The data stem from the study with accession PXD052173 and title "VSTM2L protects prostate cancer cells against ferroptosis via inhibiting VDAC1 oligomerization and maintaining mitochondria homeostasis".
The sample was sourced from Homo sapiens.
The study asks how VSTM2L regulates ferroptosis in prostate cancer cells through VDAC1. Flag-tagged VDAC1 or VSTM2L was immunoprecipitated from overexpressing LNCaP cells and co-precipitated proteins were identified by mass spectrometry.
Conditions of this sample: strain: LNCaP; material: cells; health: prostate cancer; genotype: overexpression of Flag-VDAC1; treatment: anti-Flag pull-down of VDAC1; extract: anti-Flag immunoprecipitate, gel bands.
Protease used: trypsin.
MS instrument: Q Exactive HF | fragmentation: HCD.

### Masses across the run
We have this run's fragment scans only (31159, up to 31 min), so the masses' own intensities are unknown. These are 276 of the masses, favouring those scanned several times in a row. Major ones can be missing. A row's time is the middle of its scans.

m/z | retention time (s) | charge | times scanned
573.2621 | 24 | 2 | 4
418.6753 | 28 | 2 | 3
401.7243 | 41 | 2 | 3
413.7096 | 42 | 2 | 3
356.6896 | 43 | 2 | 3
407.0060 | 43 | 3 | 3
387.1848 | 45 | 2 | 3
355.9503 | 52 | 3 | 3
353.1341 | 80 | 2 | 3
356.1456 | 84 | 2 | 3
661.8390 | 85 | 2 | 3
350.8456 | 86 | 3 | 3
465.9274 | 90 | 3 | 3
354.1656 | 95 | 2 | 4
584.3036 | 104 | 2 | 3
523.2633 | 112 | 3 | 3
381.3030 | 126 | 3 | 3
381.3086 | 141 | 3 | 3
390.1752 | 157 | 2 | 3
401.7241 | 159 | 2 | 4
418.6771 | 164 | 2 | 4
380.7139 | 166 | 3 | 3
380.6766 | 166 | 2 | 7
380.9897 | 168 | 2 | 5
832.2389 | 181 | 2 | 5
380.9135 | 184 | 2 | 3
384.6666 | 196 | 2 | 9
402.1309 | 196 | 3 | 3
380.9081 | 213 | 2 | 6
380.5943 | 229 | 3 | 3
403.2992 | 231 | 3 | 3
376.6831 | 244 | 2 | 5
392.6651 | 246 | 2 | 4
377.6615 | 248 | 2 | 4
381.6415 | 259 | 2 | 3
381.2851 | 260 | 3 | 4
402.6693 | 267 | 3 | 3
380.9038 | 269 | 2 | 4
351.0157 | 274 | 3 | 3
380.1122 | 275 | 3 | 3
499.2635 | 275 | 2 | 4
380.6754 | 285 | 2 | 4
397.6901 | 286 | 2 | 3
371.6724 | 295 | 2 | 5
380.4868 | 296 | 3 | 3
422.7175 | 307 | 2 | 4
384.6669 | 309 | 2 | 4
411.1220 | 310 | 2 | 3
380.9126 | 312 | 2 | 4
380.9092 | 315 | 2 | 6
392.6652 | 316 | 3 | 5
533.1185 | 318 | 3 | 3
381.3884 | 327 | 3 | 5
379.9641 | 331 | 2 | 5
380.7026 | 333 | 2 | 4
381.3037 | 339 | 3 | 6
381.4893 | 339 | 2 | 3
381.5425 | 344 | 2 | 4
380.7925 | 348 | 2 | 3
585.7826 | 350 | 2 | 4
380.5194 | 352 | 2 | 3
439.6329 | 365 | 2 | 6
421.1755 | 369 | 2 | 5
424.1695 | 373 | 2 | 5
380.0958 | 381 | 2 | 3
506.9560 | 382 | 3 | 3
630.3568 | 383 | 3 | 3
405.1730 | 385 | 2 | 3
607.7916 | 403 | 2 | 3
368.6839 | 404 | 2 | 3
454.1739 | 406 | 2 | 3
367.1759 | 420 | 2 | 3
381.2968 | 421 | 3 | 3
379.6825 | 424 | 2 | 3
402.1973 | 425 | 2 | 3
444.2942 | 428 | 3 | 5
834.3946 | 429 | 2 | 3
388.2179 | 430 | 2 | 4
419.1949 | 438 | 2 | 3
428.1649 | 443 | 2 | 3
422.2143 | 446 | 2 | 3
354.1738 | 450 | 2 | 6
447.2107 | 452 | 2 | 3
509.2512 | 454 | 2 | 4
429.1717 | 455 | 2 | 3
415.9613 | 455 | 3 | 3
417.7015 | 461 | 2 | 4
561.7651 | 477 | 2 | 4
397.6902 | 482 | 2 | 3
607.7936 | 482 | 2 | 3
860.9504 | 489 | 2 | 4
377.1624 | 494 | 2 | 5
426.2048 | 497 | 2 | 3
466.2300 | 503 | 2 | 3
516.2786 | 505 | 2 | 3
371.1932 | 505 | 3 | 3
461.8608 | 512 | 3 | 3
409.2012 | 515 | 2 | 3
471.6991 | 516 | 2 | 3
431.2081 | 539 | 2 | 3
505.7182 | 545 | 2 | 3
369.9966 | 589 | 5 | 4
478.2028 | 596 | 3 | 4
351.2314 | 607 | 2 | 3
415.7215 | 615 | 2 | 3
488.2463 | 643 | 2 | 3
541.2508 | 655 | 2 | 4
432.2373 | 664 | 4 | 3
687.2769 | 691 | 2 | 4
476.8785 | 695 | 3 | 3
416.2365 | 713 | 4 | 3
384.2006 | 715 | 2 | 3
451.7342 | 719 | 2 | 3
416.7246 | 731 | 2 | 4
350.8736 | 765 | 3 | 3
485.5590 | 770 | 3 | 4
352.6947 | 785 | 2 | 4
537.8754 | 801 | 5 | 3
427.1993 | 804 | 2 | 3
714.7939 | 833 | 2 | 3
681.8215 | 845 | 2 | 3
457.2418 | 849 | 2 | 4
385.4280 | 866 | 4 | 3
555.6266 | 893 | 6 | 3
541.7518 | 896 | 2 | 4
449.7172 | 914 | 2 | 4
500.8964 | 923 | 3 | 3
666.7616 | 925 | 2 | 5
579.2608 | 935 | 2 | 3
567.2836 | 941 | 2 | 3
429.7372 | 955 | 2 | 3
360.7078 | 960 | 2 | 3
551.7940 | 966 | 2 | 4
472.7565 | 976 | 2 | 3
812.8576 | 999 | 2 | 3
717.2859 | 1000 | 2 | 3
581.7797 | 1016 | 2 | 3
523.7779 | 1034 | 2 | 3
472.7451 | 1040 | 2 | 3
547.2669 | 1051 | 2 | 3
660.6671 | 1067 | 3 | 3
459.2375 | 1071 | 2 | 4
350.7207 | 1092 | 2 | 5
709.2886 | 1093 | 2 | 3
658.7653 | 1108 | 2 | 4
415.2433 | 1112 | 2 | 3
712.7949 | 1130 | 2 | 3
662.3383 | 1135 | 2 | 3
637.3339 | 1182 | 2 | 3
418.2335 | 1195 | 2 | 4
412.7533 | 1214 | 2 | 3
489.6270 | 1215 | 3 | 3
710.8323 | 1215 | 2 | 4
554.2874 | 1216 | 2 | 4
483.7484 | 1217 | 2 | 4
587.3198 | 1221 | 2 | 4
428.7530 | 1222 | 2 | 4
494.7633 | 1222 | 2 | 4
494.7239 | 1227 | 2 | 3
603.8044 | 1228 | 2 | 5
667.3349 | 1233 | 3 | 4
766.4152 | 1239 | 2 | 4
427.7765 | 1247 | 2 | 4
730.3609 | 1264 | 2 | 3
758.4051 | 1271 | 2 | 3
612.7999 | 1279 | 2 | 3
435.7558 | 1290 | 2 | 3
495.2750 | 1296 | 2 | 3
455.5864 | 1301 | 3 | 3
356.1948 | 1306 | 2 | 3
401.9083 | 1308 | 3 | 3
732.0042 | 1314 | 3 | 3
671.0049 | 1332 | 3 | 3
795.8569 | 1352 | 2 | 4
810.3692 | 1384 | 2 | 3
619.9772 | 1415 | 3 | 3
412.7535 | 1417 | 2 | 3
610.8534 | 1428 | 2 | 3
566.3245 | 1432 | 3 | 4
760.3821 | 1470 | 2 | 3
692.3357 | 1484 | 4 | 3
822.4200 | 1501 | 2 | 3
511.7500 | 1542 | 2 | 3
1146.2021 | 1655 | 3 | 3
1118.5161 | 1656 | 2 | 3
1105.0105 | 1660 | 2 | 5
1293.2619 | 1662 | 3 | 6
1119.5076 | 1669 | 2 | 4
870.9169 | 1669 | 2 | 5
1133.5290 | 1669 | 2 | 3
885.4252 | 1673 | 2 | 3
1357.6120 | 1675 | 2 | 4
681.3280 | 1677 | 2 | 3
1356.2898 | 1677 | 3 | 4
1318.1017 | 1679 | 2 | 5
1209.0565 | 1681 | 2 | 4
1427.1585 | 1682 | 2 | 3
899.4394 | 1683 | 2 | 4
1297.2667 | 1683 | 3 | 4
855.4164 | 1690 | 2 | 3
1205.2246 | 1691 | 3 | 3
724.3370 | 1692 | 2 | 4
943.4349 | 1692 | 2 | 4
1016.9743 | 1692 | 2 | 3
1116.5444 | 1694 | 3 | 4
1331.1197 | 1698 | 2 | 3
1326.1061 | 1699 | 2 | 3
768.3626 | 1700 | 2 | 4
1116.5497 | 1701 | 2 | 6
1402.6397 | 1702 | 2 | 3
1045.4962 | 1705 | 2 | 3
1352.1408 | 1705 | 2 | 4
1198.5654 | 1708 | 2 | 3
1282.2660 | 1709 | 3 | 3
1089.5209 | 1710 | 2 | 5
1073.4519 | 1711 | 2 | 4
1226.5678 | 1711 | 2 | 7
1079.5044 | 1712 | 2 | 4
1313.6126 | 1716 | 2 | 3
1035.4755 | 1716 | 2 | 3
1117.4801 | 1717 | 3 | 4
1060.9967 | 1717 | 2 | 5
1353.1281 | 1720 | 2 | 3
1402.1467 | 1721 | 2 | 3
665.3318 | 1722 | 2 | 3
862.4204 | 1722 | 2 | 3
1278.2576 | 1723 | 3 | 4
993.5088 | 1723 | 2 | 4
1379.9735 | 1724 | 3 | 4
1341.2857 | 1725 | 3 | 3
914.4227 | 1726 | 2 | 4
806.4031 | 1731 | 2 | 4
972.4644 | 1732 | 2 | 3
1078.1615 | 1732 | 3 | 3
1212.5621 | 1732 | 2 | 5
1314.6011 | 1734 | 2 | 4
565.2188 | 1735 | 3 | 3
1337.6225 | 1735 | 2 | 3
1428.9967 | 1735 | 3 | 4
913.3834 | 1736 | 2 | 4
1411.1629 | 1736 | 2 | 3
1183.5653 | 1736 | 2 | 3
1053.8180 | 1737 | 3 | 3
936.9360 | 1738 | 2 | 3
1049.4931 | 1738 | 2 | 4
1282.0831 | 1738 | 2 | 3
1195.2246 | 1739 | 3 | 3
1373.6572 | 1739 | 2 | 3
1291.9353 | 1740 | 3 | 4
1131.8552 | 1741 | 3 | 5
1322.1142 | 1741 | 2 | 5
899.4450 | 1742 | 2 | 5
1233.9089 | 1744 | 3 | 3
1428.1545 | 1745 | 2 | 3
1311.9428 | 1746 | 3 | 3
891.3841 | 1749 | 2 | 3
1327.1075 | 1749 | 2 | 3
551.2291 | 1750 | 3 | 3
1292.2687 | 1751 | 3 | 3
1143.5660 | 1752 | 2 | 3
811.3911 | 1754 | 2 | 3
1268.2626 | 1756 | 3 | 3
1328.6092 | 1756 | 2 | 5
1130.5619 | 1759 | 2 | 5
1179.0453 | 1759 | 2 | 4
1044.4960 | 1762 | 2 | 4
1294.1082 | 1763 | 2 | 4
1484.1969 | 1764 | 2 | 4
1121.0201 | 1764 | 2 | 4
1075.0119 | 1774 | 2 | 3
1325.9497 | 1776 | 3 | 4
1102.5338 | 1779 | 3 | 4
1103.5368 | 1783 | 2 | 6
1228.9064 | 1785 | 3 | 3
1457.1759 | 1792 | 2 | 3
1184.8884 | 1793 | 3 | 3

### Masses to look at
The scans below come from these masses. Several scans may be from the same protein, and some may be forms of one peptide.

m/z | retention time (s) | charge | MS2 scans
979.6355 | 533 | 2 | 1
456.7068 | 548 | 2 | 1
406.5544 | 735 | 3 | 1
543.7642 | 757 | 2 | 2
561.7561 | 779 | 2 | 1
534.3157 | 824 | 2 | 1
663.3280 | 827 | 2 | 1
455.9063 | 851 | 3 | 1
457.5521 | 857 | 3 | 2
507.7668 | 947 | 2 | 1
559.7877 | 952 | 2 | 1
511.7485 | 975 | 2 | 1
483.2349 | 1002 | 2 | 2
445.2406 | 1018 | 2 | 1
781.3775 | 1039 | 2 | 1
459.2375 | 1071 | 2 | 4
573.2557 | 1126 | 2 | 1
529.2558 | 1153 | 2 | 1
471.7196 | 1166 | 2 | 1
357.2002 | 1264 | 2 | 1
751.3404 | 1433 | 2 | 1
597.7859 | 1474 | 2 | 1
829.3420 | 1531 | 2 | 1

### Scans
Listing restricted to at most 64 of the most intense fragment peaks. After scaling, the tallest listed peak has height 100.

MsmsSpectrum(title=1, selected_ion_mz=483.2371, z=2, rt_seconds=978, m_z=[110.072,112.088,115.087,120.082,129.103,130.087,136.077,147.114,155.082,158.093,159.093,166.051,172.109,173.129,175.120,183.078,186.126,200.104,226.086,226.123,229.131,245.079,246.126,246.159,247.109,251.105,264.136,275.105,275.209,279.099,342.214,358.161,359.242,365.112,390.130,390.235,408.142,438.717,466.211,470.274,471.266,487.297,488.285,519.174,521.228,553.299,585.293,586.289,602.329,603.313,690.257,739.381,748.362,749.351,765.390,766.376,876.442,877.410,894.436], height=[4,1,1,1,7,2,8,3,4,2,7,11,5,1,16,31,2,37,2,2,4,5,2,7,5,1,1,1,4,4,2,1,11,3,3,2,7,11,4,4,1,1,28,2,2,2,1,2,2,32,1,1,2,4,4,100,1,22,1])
Peptide: AQYDELAR (prob. 99%)
Source protein: Keratin, type I cytoskeletal 18 (KRT18, P05783) (or a close relative)
Peak identities: 175.12 (y1), 246.16 (y2), 359.24 (y3), 488.29 (y4), 603.31 (y5), 766.38 (y6), 894.44 (y7), 200.10 (b2), 158.09 (y1-NH3), 229.13 (y2-NH3), 342.21 (y3-NH3), 470.27 (y4-H2O), 586.29 (y5-NH3), 748.36 (y6-H2O), 749.35 (y6-NH3), 877.41 (y7-NH3), 438.72 (y7-H2O(2+)), 183.08 (b2-NH3), 172.11 (a2), 245.08 (int(DE)), 251.11 (int(YD-CO)), 279.10 (int(YD)), 358.16 (int(DEL)), 390.13 (int(YDE-H2O)), 408.14 (int(YDE)), 521.23 (int(YDEL)), 112.09 (imm. R-NH3), 136.08 (imm. Y)

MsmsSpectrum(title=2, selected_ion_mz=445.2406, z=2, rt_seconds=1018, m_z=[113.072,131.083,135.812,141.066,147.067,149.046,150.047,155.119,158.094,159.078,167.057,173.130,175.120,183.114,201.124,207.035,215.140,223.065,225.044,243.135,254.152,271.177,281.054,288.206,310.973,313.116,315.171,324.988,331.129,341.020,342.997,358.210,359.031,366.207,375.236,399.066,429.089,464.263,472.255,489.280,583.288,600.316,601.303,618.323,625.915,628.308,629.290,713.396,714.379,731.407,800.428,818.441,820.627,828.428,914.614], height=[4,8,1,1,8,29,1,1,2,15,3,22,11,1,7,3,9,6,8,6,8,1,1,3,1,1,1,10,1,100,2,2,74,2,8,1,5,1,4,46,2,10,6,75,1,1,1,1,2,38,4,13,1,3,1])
Peptide: ASLENSLR (prob. 99%)
Source protein: Keratin, type I cytoskeletal 18 (KRT18, P05783) (or a close relative)
Peak identities: 175.12 (y1), 288.21 (y2), 375.24 (y3), 489.28 (y4), 618.32 (y5), 731.41 (y6), 366.21 (y6(2+)), 818.44 (y7), 159.08 (b2), 158.09 (y1-NH3), 271.18 (y2-NH3), 358.21 (y3-NH3), 472.26 (y4-NH3), 600.32 (y5-H2O), 713.40 (y6-H2O), 714.38 (y6-NH3), 800.43 (y7-H2O), 141.07 (b2-H2O), 254.15 (b3-H2O), 131.08 (a2), 173.13 (int(SL-CO)), 183.11 (int(SL-H2O)), 201.12 (int(SL)), 215.14 (int(LE-CO)), 243.14 (int(LE)), 313.12 (int(ENS-H2O)), 315.17 (int(NSL)), 331.13 (int(ENS))

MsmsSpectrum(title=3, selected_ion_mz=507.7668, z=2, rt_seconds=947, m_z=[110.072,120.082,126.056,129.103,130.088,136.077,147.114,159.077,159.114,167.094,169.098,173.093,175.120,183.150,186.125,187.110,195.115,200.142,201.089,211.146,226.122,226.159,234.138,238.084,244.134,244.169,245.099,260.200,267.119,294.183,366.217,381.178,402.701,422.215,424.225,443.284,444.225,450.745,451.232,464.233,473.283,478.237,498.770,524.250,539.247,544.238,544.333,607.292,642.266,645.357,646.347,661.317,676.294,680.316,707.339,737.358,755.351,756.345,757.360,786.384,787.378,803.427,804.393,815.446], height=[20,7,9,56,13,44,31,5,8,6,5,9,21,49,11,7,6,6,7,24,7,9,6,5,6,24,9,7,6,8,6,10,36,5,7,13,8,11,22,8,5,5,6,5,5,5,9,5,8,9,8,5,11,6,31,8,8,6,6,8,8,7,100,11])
Peptide: LPPPADYNK (prob. 99%)
Source protein: RNA-binding protein FXR2 (FXR2, P51116)
Peak identities: 147.11 (y1), 424.23 (y3), 539.25 (y4), 707.34 (y6), 804.39 (y7), 402.70 (y7(2+)), 451.23 (y8(2+)), 211.15 (b2), 129.10 (y1-H2O), 130.09 (y1-NH3), 244.13 (y2-NH3), 786.38 (y7-H2O), 787.38 (y7-NH3), 183.15 (a2), 498.77 (precursor-H2O(2+)), 169.10 (int(PA)), 195.12 (int(PP)), 381.18 (int(PPAD)), 136.08 (imm. Y)

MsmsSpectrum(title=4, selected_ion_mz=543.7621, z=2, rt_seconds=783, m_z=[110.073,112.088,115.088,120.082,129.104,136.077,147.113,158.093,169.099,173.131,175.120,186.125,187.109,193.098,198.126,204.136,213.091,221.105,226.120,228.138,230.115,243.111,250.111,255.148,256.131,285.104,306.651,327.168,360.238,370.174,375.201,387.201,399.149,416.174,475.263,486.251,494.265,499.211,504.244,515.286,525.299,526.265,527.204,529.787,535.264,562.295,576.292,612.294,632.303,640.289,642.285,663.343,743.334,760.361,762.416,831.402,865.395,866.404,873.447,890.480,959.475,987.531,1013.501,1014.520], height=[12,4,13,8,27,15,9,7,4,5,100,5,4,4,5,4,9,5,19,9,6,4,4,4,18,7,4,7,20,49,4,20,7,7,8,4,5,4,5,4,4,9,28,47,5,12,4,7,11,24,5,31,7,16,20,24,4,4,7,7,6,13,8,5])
Peptide: [Formyl]-QVAQQEAER (prob. 85%); else something else (prob. 15%)
Source protein: Prohibitin 1 (PHB1, P35232)
Peak identities: 175.12 (y1), 375.20 (y3), 504.24 (y4), 632.30 (y5), 760.36 (y6), 831.40 (y7), 256.13 (b2), 327.17 (b3), 158.09 (y1-NH3), 743.33 (y6-NH3), 228.14 (a2), 112.09 (imm. R-NH3)

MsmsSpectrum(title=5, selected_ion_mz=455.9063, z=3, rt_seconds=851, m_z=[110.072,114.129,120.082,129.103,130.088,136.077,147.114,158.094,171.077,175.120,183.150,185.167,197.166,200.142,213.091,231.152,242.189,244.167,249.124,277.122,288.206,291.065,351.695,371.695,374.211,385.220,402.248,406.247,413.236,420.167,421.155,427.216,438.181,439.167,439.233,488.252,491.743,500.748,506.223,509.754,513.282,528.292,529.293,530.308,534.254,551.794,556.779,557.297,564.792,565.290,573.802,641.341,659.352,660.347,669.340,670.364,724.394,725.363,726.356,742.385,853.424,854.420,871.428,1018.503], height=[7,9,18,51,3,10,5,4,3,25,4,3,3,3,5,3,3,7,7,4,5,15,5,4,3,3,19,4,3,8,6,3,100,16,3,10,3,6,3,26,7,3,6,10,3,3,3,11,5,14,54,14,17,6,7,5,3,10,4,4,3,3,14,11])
Peptide: KQQQQQQQGHK (prob. 55%); else something else (prob. 45%)
Source protein: Nucleobindin-1 (NUCB1, Q02818), if the peptide is right
Peak identities: 147.11 (y1), 725.36 (y6), 853.42 (y7), 427.22 (y7(2+)), 385.22 (b3), 513.28 (b4), 641.34 (b5), 129.10 (y1-H2O), 130.09 (y1-NH3), 110.07 (imm. H), 854.42 (y7+i)

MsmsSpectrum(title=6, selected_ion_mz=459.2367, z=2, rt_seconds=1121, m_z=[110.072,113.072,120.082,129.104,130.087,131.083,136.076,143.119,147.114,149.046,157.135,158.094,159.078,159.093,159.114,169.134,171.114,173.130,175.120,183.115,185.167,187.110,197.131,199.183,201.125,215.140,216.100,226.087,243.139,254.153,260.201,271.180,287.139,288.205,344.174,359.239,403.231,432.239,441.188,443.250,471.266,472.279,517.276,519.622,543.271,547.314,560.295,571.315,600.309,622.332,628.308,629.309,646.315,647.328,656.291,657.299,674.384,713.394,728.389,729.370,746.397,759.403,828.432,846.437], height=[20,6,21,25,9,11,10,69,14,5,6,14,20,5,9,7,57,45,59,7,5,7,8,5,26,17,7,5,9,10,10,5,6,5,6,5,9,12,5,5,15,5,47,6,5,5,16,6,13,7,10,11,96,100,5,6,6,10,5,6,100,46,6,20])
Compared with scan 2, the neutral mass is about 27.99 Da heavier. Recurring here: scan 2's b2, y1 and y2. Moved by the same mass: scan 2's y3 to 403.23, y4 to 517.28, y5 to 646.32, y6 to 759.40, y7 to 846.44.
Peptide: ASLENS[Formyl]LR (prob. 90%)
Source protein: Keratin, type I cytoskeletal 18 (KRT18, P05783) (or a close relative)
Peak identities: 175.12 (y1), 288.21 (y2), 403.23 (y3), 517.28 (y4), 646.32 (y5), 759.40 (y6), 846.44 (y7), 159.08 (b2), 158.09 (y1-NH3), 271.18 (y2-NH3), 628.31 (y5-H2O), 828.43 (y7-H2O), 254.15 (b3-H2O), 131.08 (a2)

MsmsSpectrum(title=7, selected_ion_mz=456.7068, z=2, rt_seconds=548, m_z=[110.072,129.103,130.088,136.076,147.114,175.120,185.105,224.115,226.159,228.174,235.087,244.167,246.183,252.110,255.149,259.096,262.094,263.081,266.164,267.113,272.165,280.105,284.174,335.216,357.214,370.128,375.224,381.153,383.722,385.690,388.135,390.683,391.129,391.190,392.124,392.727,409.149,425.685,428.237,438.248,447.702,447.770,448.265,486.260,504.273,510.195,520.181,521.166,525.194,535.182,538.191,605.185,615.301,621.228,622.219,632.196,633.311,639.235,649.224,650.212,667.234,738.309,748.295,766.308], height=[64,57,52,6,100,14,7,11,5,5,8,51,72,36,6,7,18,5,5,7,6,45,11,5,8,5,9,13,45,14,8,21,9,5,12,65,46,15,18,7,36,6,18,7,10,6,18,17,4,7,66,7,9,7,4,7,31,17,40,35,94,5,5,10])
Peptide: [Formyl]-NHEEEVK (prob. 90%)
Source protein: Keratin, type I cytoskeletal 18 (KRT18, P05783) (or a close relative)
Peak identities: 147.11 (y1), 246.18 (y2), 375.22 (y3), 504.27 (y4), 633.31 (y5), 385.69 (y6(2+)), 280.11 (b2), 409.15 (b3), 538.19 (b4), 667.23 (b5), 766.31 (b6), 129.10 (y1-H2O), 130.09 (y1-NH3), 357.21 (y3-H2O), 486.26 (y4-H2O), 615.30 (y5-H2O), 262.09 (b2-H2O), 263.08 (b2-NH3), 392.12 (b3-NH3), 520.18 (b4-H2O), 521.17 (b4-NH3), 649.22 (b5-H2O), 650.21 (b5-NH3), 748.30 (b6-H2O), 252.11 (a2), 381.15 (a3), 510.20 (a4), 738.31 (a6), 447.70 (precursor-H2O(2+)), 259.10 (int(EE)), 267.11 (int(HE)), 370.13 (int(EEE-H2O)), 388.14 (int(EEE)), 525.19 (int(HEEE)), 110.07 (imm. H)

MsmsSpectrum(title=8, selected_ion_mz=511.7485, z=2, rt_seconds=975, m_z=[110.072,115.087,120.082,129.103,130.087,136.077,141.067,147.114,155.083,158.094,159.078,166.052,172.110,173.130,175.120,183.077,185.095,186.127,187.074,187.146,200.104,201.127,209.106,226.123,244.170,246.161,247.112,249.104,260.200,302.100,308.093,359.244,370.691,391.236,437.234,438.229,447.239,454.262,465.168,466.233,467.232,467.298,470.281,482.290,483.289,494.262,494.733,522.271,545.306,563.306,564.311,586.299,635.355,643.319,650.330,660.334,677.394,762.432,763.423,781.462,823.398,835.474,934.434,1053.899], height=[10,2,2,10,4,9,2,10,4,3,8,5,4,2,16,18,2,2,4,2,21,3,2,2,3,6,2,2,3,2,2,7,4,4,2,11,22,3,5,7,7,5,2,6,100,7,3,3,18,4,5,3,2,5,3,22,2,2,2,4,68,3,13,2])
Relative to scan 1, the neutral mass is about 57.02 Da heavier. Shared peaks include scan 1's b2, y1, y2 and y3. Moved by the same mass: that scan's y4 to 545.31, y5 to 660.33, y6 to 823.40.
Peptide: AQYDE[Carbamidomethyl]LAR (prob. 70%); else something else (prob. 30%)
Source protein: Keratin, type I cytoskeletal 18 (KRT18, P05783) (or a close relative), if the peptide is right
Peak identities: 175.12 (y1), 246.16 (y2), 359.24 (y3), 545.31 (y4), 660.33 (y5), 823.40 (y6), 200.10 (b2), 158.09 (y1-NH3), 643.32 (y5-NH3), 934.43 (y7-NH3), 467.23 (y7-H2O(2+)), 183.08 (b2-NH3), 172.11 (a2), 302.10 (int(DE[Carbamidomethyl])), 465.17 (int(YDE[Carbamidomethyl])), 136.08 (imm. Y)

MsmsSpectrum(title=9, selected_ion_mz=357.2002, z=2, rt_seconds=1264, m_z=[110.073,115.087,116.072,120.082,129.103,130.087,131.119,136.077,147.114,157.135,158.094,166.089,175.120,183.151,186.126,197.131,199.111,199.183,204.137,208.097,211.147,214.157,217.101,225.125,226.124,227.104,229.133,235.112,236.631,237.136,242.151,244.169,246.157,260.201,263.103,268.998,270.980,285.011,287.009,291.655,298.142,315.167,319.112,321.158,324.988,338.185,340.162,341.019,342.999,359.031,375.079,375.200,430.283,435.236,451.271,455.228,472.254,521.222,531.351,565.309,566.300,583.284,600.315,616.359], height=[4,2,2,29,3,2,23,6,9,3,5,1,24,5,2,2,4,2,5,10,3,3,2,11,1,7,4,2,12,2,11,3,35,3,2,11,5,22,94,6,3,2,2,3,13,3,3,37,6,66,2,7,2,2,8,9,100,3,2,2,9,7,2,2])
Peptide: LGAPEAR (prob. 98%)
Source protein: Kinesin-like protein KIF13B (KIF13B, Q9NQT8)
Peak identities: 175.12 (y1), 246.16 (y2), 375.20 (y3), 472.25 (y4), 236.63 (y4(2+)), 600.32 (y6), 242.15 (b3), 158.09 (y1-NH3), 229.13 (y2-NH3), 455.23 (y4-NH3), 583.28 (y6-NH3), 291.66 (y6-H2O(2+)), 214.16 (a3), 298.14 (int(APE))

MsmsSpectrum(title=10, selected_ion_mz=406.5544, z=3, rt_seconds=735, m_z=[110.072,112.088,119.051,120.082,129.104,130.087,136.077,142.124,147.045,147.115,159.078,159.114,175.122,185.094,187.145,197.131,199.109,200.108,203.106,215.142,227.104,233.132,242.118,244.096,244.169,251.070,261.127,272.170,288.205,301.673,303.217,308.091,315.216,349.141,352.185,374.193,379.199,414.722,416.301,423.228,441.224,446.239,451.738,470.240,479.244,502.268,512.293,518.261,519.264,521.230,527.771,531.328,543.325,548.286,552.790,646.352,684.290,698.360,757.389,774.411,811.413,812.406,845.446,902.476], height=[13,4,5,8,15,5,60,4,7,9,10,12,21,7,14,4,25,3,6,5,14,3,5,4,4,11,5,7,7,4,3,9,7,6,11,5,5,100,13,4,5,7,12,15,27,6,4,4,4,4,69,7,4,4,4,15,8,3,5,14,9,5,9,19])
Peptide: ITTGAQDDLRK (prob. 99%)
Source protein: Mitochondrial inner membrane m-AAA protease component AFG3L2 (AFG3L2, Q9Y4W6)
Peak identities: 147.12 (y1), 303.22 (y2), 416.30 (y3), 531.33 (y4), 646.35 (y5), 774.41 (y6), 845.45 (y7), 423.23 (y7(2+)), 902.48 (y8), 451.74 (y8(2+)), 502.27 (y9(2+)), 552.79 (y10(2+)), 215.14 (b2), 129.10 (y1-H2O), 130.09 (y1-NH3), 757.39 (y6-NH3), 379.20 (y6-NH3(2+)), 414.72 (y7-NH3(2+)), 197.13 (b2-H2O), 527.77 (b10-NH3(2+)), 187.15 (a2), 159.08 (int(TG)), 185.09 (int(TT-H2O)), 203.11 (int(TT)), 244.10 (int(QD)), 112.09 (imm. R-NH3)

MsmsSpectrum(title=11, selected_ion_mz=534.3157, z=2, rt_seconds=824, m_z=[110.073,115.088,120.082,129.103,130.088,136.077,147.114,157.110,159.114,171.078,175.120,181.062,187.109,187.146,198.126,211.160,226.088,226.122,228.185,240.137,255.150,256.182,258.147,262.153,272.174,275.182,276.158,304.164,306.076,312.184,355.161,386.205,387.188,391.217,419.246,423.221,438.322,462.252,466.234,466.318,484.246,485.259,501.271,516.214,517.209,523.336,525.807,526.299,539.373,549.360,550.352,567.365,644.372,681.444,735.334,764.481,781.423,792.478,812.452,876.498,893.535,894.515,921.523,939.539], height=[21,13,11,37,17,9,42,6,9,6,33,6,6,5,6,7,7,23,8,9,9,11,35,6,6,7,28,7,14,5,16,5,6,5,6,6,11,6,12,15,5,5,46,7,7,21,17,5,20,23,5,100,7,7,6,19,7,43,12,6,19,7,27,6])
Peptide: RVPLTPQEK (prob. 99%)
Source protein: N-acetylgalactosaminyltransferase 7 (GALNT7, Q86SF2)
Peak identities: 147.11 (y1), 276.16 (y2), 501.27 (y4), 812.45 (y7), 256.18 (b2), 466.32 (b4), 567.37 (b5), 792.48 (b7), 921.52 (b8), 129.10 (y1-H2O), 130.09 (y1-NH3), 258.15 (y2-H2O), 386.21 (y3-H2O), 387.19 (y3-NH3), 484.25 (y4-NH3), 549.36 (b5-H2O), 275.18 (b5-H2O(2+)), 228.19 (a2), 438.32 (a4), 539.37 (a5), 764.48 (a7), 525.81 (precursor-NH3(2+)), 198.13 (int(PQ-CO)), 226.12 (int(PQ)), 355.16 (int(PQE))

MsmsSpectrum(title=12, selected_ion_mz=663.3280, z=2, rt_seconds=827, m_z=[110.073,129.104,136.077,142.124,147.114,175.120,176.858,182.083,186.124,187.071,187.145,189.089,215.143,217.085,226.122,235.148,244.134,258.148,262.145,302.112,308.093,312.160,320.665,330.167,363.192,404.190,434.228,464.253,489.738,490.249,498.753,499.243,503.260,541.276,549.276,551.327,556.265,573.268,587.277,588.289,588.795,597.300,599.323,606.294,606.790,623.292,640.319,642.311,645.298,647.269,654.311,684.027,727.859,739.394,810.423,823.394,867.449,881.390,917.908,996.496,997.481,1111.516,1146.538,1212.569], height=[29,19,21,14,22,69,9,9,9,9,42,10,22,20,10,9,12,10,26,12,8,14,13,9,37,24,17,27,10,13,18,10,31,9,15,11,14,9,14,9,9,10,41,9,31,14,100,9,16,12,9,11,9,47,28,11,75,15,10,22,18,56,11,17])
Peptide: LTDEGAVHVNDR (prob. 99%)
Source protein: Protein transport protein Sec24B (SEC24B, O95487)
Peak identities: 175.12 (y1), 404.19 (y3), 503.26 (y4), 640.32 (y5), 739.39 (y6), 810.42 (y7), 867.45 (y8), 434.23 (y8(2+)), 996.50 (y9), 498.75 (y9(2+)), 1111.52 (y10), 556.27 (y10(2+)), 1212.57 (y11), 606.79 (y11(2+)), 215.14 (b2), 330.17 (b3), 587.28 (b6), 823.39 (b8), 623.29 (y5-NH3), 489.74 (y9-H2O(2+)), 312.16 (b3-H2O), 187.15 (a2), 187.07 (int(EG)), 189.09 (int(TD-CO)), 217.09 (int(TD)), 110.07 (imm. H)

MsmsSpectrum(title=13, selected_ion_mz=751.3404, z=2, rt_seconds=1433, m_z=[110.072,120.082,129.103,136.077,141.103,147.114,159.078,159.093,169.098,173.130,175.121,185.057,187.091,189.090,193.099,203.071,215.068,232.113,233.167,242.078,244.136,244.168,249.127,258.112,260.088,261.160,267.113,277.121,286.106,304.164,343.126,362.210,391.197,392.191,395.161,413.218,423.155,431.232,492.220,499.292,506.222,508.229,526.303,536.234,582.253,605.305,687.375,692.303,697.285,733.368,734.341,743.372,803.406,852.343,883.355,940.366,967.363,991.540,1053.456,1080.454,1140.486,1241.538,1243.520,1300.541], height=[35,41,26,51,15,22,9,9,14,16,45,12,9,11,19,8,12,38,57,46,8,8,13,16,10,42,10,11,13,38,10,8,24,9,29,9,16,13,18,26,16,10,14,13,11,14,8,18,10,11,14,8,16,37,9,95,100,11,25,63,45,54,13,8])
Peptide: IFTSIGE[Carbamidomethyl]DYDER (prob. 70%); else something else (prob. 30%)
Source protein: Prohibitin 1 (PHB1, P35232), if the peptide is right
Peak identities: 175.12 (y1), 304.16 (y2), 582.25 (y4), 697.29 (y5), 883.36 (y6), 940.37 (y7), 1053.46 (y8), 1140.49 (y9), 1241.54 (y10), 261.16 (b2), 362.21 (b3), 431.23 (b4-H2O), 233.17 (a2), 120.08 (imm. F), 136.08 (imm. Y)

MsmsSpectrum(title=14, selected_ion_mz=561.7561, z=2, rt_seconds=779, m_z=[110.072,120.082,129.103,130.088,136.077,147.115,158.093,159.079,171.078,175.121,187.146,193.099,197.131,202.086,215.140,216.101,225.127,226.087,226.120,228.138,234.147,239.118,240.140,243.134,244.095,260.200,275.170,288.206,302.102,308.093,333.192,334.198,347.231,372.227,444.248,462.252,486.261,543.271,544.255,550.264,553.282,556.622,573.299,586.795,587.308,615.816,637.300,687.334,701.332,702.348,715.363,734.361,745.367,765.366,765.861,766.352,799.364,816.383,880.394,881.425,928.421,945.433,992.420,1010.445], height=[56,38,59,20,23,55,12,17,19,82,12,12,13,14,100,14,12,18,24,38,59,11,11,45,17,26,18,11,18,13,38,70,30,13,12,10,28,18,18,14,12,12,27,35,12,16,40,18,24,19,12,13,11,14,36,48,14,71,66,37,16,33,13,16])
Peptide: IENESDM[Oxidation]IR (prob. 99%)
Source protein: Syntaxin-binding protein 3 (STXBP3, O00186)
Peak identities: 175.12 (y1), 288.21 (y2), 550.26 (y4), 637.30 (y5), 766.35 (y6), 880.39 (y7), 243.13 (b2), 158.09 (y1-NH3), 702.35 (y6-CH4SO), 945.43 (y8-CH4SO), 992.42 (y8-NH3), 225.13 (b2-H2O), 215.14 (a2)

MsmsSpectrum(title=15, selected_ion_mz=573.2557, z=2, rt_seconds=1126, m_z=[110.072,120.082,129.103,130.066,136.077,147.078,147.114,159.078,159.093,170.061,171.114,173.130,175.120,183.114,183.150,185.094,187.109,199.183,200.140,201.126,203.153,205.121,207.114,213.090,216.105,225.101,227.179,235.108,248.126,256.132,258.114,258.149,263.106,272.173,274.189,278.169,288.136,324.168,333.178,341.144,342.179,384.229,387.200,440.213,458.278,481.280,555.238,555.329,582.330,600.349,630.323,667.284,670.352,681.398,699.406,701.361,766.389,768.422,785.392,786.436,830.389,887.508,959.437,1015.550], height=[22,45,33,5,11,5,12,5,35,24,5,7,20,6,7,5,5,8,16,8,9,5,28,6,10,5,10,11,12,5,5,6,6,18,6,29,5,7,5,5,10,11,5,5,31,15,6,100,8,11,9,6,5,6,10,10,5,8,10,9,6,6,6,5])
Peptide: WEM[Oxidation]NNIHSV (prob. 90%)
Source protein: N-acetylgalactosaminyltransferase 7 (GALNT7, Q86SF2)
Peak identities: 205.12 (y2), 342.18 (y3), 830.39 (y7), 959.44 (y8), 187.11 (y2-H2O), 324.17 (y3-H2O), 333.18 (y6-H2O(2+)), 766.39 (y7-CH4SO), 288.14 (a2), 110.07 (imm. H), 159.09 (imm. W)

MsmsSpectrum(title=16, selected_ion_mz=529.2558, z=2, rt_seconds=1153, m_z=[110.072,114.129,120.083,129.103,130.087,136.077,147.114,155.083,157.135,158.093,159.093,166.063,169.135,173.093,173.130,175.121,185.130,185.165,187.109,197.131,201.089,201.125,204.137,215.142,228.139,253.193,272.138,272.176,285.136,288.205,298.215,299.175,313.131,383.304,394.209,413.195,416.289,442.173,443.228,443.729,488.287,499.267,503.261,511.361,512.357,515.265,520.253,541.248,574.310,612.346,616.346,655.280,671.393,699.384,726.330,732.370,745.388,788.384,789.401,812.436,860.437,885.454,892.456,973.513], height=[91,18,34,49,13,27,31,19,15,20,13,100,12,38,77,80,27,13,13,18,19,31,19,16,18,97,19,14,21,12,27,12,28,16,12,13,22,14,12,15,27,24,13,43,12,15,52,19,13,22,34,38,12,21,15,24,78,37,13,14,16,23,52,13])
Peptide: [Formyl]-HFEQAIER (prob. 85%); else something else (prob. 15%)
Source protein: Mitochondrial inner membrane m-AAA protease component AFG3L2 (AFG3L2, Q9Y4W6)
Peak identities: 175.12 (y1), 488.29 (y4), 616.35 (y5), 745.39 (y6), 892.46 (y7), 166.06 (b1), 313.13 (b2), 442.17 (b3), 158.09 (y1-NH3), 285.14 (a2), 520.25 (precursor-H2O(2+)), 110.07 (imm. H), 120.08 (imm. F)

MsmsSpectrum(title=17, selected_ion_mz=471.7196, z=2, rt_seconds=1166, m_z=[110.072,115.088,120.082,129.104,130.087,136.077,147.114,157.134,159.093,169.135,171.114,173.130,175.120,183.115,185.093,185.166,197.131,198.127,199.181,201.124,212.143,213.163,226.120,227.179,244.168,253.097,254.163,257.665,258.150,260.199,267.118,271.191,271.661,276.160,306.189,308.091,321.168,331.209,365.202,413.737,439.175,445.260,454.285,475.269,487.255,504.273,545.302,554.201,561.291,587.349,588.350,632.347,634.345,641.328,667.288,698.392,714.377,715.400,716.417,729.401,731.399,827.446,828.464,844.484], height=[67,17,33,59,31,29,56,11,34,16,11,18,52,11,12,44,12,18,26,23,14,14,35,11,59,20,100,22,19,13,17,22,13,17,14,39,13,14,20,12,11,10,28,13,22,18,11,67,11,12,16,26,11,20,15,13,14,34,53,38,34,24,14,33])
Peptide: [Formyl]-SWHDIEK (prob. 70%); else S[Formyl]WHDIEK (prob. 15%)
These differ only in where the modification sits.
Source protein: Protein transport protein Sec23B (SEC23B, Q15437)
Peak identities for the leading candidate: 147.11 (y1), 276.16 (y2), 504.27 (y4), 641.33 (y5), 321.17 (y5(2+)), 439.18 (b3), 554.20 (b4), 667.29 (b5), 129.10 (y1-H2O), 130.09 (y1-NH3), 258.15 (y2-H2O), 110.07 (imm. H), 159.09 (imm. W)

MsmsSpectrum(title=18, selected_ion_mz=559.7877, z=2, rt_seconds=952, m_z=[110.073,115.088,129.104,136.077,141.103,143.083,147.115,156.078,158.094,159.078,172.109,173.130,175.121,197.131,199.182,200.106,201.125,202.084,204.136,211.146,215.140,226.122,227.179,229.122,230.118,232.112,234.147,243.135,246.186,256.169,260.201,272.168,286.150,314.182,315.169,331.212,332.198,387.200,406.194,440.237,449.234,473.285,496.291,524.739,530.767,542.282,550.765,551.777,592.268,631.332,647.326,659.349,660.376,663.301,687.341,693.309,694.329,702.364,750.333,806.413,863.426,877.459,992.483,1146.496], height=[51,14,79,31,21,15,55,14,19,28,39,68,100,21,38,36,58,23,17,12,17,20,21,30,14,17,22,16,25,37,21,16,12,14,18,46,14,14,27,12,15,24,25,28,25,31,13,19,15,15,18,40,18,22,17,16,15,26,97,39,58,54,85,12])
Peptide: AAIISAE[Carbamidomethyl]GDSK (prob. 65%); else AAIISAEGD[Carbamidomethyl]SK (prob. 10%); else something else (prob. 25%)
These differ only in where the modification sits.
Source protein: Prohibitin 1 (PHB1, P35232), if the peptide is right
Peak identities for the leading candidate: 147.12 (y1), 234.15 (y2), 406.19 (y4), 592.27 (y5), 663.30 (y6), 750.33 (y7), 863.43 (y8), 143.08 (b2), 256.17 (b3), 129.10 (y1-H2O), 115.09 (a2)

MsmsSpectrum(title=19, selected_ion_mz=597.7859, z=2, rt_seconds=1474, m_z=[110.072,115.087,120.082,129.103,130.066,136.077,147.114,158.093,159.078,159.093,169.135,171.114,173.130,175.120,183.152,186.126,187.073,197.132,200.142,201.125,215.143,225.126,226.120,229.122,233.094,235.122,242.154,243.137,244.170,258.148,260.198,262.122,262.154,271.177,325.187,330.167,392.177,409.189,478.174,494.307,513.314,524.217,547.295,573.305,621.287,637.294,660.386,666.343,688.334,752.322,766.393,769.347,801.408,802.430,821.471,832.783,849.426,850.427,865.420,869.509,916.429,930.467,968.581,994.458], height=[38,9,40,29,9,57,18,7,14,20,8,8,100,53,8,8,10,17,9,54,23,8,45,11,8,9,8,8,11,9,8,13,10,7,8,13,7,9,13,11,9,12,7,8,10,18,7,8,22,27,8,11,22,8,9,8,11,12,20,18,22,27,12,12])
Peptide: SLEIDLDSM[Oxidation]R (prob. 99%)
Source protein: Keratin, type I cytoskeletal 18 (KRT18, P05783) (or a close relative)
Peak identities: 175.12 (y1), 409.19 (y3), 524.22 (y4), 865.42 (y7), 994.46 (y8), 201.13 (b2), 330.17 (b3), 158.09 (y1-NH3), 573.31 (y5-CH4SO), 688.33 (y6-CH4SO), 173.13 (a2)

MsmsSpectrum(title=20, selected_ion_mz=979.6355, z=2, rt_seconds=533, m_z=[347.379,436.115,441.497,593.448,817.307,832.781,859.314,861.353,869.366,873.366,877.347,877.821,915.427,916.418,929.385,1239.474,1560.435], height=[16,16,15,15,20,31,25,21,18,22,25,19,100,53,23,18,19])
Peptide: none found

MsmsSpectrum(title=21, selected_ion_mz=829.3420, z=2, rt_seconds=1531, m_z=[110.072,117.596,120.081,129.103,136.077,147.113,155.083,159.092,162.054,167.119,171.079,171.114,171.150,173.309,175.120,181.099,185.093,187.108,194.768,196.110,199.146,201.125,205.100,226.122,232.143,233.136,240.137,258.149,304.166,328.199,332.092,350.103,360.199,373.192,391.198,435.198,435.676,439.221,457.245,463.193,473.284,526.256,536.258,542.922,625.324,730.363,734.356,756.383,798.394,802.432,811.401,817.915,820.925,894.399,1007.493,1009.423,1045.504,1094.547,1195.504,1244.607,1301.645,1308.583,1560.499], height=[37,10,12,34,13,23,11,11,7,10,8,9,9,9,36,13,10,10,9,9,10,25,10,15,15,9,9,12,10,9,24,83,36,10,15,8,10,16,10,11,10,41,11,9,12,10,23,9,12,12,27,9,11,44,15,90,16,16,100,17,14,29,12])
Peptide: DSM[Oxidation]IWDC[Carbamidomethyl]TC[Carbamidomethyl]IGAGR (prob. 99%)
Source protein: Fibronectin (FN1, P02751)
Peak identities: 175.12 (y1), 232.14 (y2), 360.20 (y4), 473.28 (y5), 734.36 (y7), 894.40 (y8), 1009.42 (y9), 1195.50 (y10), 1308.58 (y11), 350.10 (b3), 463.19 (b4), 332.09 (b3-H2O), 171.11 (int(IG)), 159.09 (imm. W)

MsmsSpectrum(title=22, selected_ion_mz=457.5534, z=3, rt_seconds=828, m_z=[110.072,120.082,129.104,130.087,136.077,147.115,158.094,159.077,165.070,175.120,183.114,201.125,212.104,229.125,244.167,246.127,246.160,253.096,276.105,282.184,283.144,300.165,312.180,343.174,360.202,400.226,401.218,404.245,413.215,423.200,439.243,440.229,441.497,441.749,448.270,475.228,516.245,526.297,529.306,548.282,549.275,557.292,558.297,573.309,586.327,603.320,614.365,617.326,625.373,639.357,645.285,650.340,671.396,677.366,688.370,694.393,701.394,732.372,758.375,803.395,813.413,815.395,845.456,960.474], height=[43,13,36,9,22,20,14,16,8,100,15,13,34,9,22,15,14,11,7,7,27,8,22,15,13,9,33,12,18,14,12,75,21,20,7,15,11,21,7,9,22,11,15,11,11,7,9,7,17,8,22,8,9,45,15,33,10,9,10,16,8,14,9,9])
Peptide: SWHDIEKDNAR (prob. 99%)
Source protein: Protein transport protein Sec23B (SEC23B, Q15437)
Peak identities: 175.12 (y1), 246.16 (y2), 360.20 (y3), 475.23 (y4), 603.32 (y5), 732.37 (y6), 845.46 (y7), 960.47 (y8), 549.28 (y9(2+)), 158.09 (y1-NH3), 343.17 (y3-NH3), 246.13 (a2), 110.07 (imm. H)

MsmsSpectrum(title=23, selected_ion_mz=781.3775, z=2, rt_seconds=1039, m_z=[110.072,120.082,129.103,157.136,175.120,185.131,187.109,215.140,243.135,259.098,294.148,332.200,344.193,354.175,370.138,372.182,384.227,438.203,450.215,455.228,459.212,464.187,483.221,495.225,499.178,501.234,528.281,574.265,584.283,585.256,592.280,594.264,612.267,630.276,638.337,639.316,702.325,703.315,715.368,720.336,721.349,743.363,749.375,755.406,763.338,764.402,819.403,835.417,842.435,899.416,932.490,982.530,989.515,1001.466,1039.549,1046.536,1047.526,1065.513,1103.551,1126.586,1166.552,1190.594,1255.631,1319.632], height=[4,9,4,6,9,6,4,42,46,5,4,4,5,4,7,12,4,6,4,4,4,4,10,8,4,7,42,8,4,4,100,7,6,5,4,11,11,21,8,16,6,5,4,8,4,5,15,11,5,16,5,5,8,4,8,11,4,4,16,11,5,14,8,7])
Peptide: LEESGGGLVQPGGSM[Oxidation]K (prob. 99%)
Peak identities: 294.15 (y2), 438.20 (y4), 495.23 (y5), 592.28 (y6), 720.34 (y7), 819.40 (y8), 932.49 (y9), 989.52 (y10), 1046.54 (y11), 1103.55 (y12), 1190.59 (y13), 1319.63 (y14), 243.14 (b2), 372.18 (b3), 459.21 (b4), 630.28 (b7), 743.36 (b8), 842.44 (b9), 129.10 (y1-H2O), 528.28 (y6-CH4SO), 574.27 (y6-H2O), 702.33 (y7-H2O), 703.32 (y7-NH3), 755.41 (y8-CH4SO), 1126.59 (y13-CH4SO), 1255.63 (y14-CH4SO), 612.27 (b7-H2O), 215.14 (a2), 715.37 (a8)

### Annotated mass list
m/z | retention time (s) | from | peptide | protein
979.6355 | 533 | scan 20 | no label | -
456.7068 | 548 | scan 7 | [Formyl]-NHEEEVK | KRT18 (or a close relative)
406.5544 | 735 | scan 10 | ITTGAQDDLRK | AFG3L2
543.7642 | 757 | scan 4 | [Formyl]-QVAQQEAER | PHB1
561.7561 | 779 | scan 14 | IENESDM[Oxidation]IR | STXBP3
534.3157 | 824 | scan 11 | RVPLTPQEK | GALNT7
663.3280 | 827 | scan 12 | LTDEGAVHVNDR | SEC24B
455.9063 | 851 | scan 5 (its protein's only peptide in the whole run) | KQQQQQQQGHK (uncertain) | NUCB1, if the peptide is right (rests on one peptide)
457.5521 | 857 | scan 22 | SWHDIEKDNAR | SEC23B
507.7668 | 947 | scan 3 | LPPPADYNK | FXR2
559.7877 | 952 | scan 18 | AAIISAE[Carbamidomethyl]GDSK (uncertain) | PHB1, if the peptide is right
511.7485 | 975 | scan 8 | AQYDE[Carbamidomethyl]LAR (uncertain) | KRT18 (or a close relative), if the peptide is right
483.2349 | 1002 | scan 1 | AQYDELAR | KRT18 (or a close relative)
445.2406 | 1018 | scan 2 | ASLENSLR | KRT18 (or a close relative)
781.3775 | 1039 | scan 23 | LEESGGGLVQPGGSM[Oxidation]K | -
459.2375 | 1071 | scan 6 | ASLENS[Formyl]LR | KRT18 (or a close relative)
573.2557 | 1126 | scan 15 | WEM[Oxidation]NNIHSV | GALNT7
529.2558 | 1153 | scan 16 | [Formyl]-HFEQAIER | AFG3L2
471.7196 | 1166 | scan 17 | [Formyl]-SWHDIEK (site uncertain) | SEC23B
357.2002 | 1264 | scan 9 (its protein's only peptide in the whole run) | LGAPEAR | KIF13B (rests on one peptide)
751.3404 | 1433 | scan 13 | IFTSIGE[Carbamidomethyl]DYDER (uncertain) | PHB1, if the peptide is right
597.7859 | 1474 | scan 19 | SLEIDLDSM[Oxidation]R | KRT18 (or a close relative)
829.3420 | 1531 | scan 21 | DSM[Oxidation]IWDC[Carbamidomethyl]TC[Carbamidomethyl]IGAGR | FN1

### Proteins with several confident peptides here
- Scans 1, 2, 6, 7 and 19: 4 peptides of Keratin, type I cytoskeletal 18 (KRT18, P05783). These scans cover residues 216-222, 254-261, 305-314 and 318-325 of its 430 residues. Scan 8 may belong here too.
- Scans 10 and 16: 2 peptides of Mitochondrial inner membrane m-AAA protease component AFG3L2 (AFG3L2, Q9Y4W6). These scans cover residues 544-551 and 642-652 of its 797 residues.
- Scans 11 and 15: 2 peptides of N-acetylgalactosaminyltransferase 7 (GALNT7, Q86SF2). These scans cover residues 364-372 and 649-657 of its 657 residues.
- Scans 17 and 22: 2 peptides of Protein transport protein Sec23B (SEC23B, Q15437). These scans cover residues 314-324 of its 767 residues.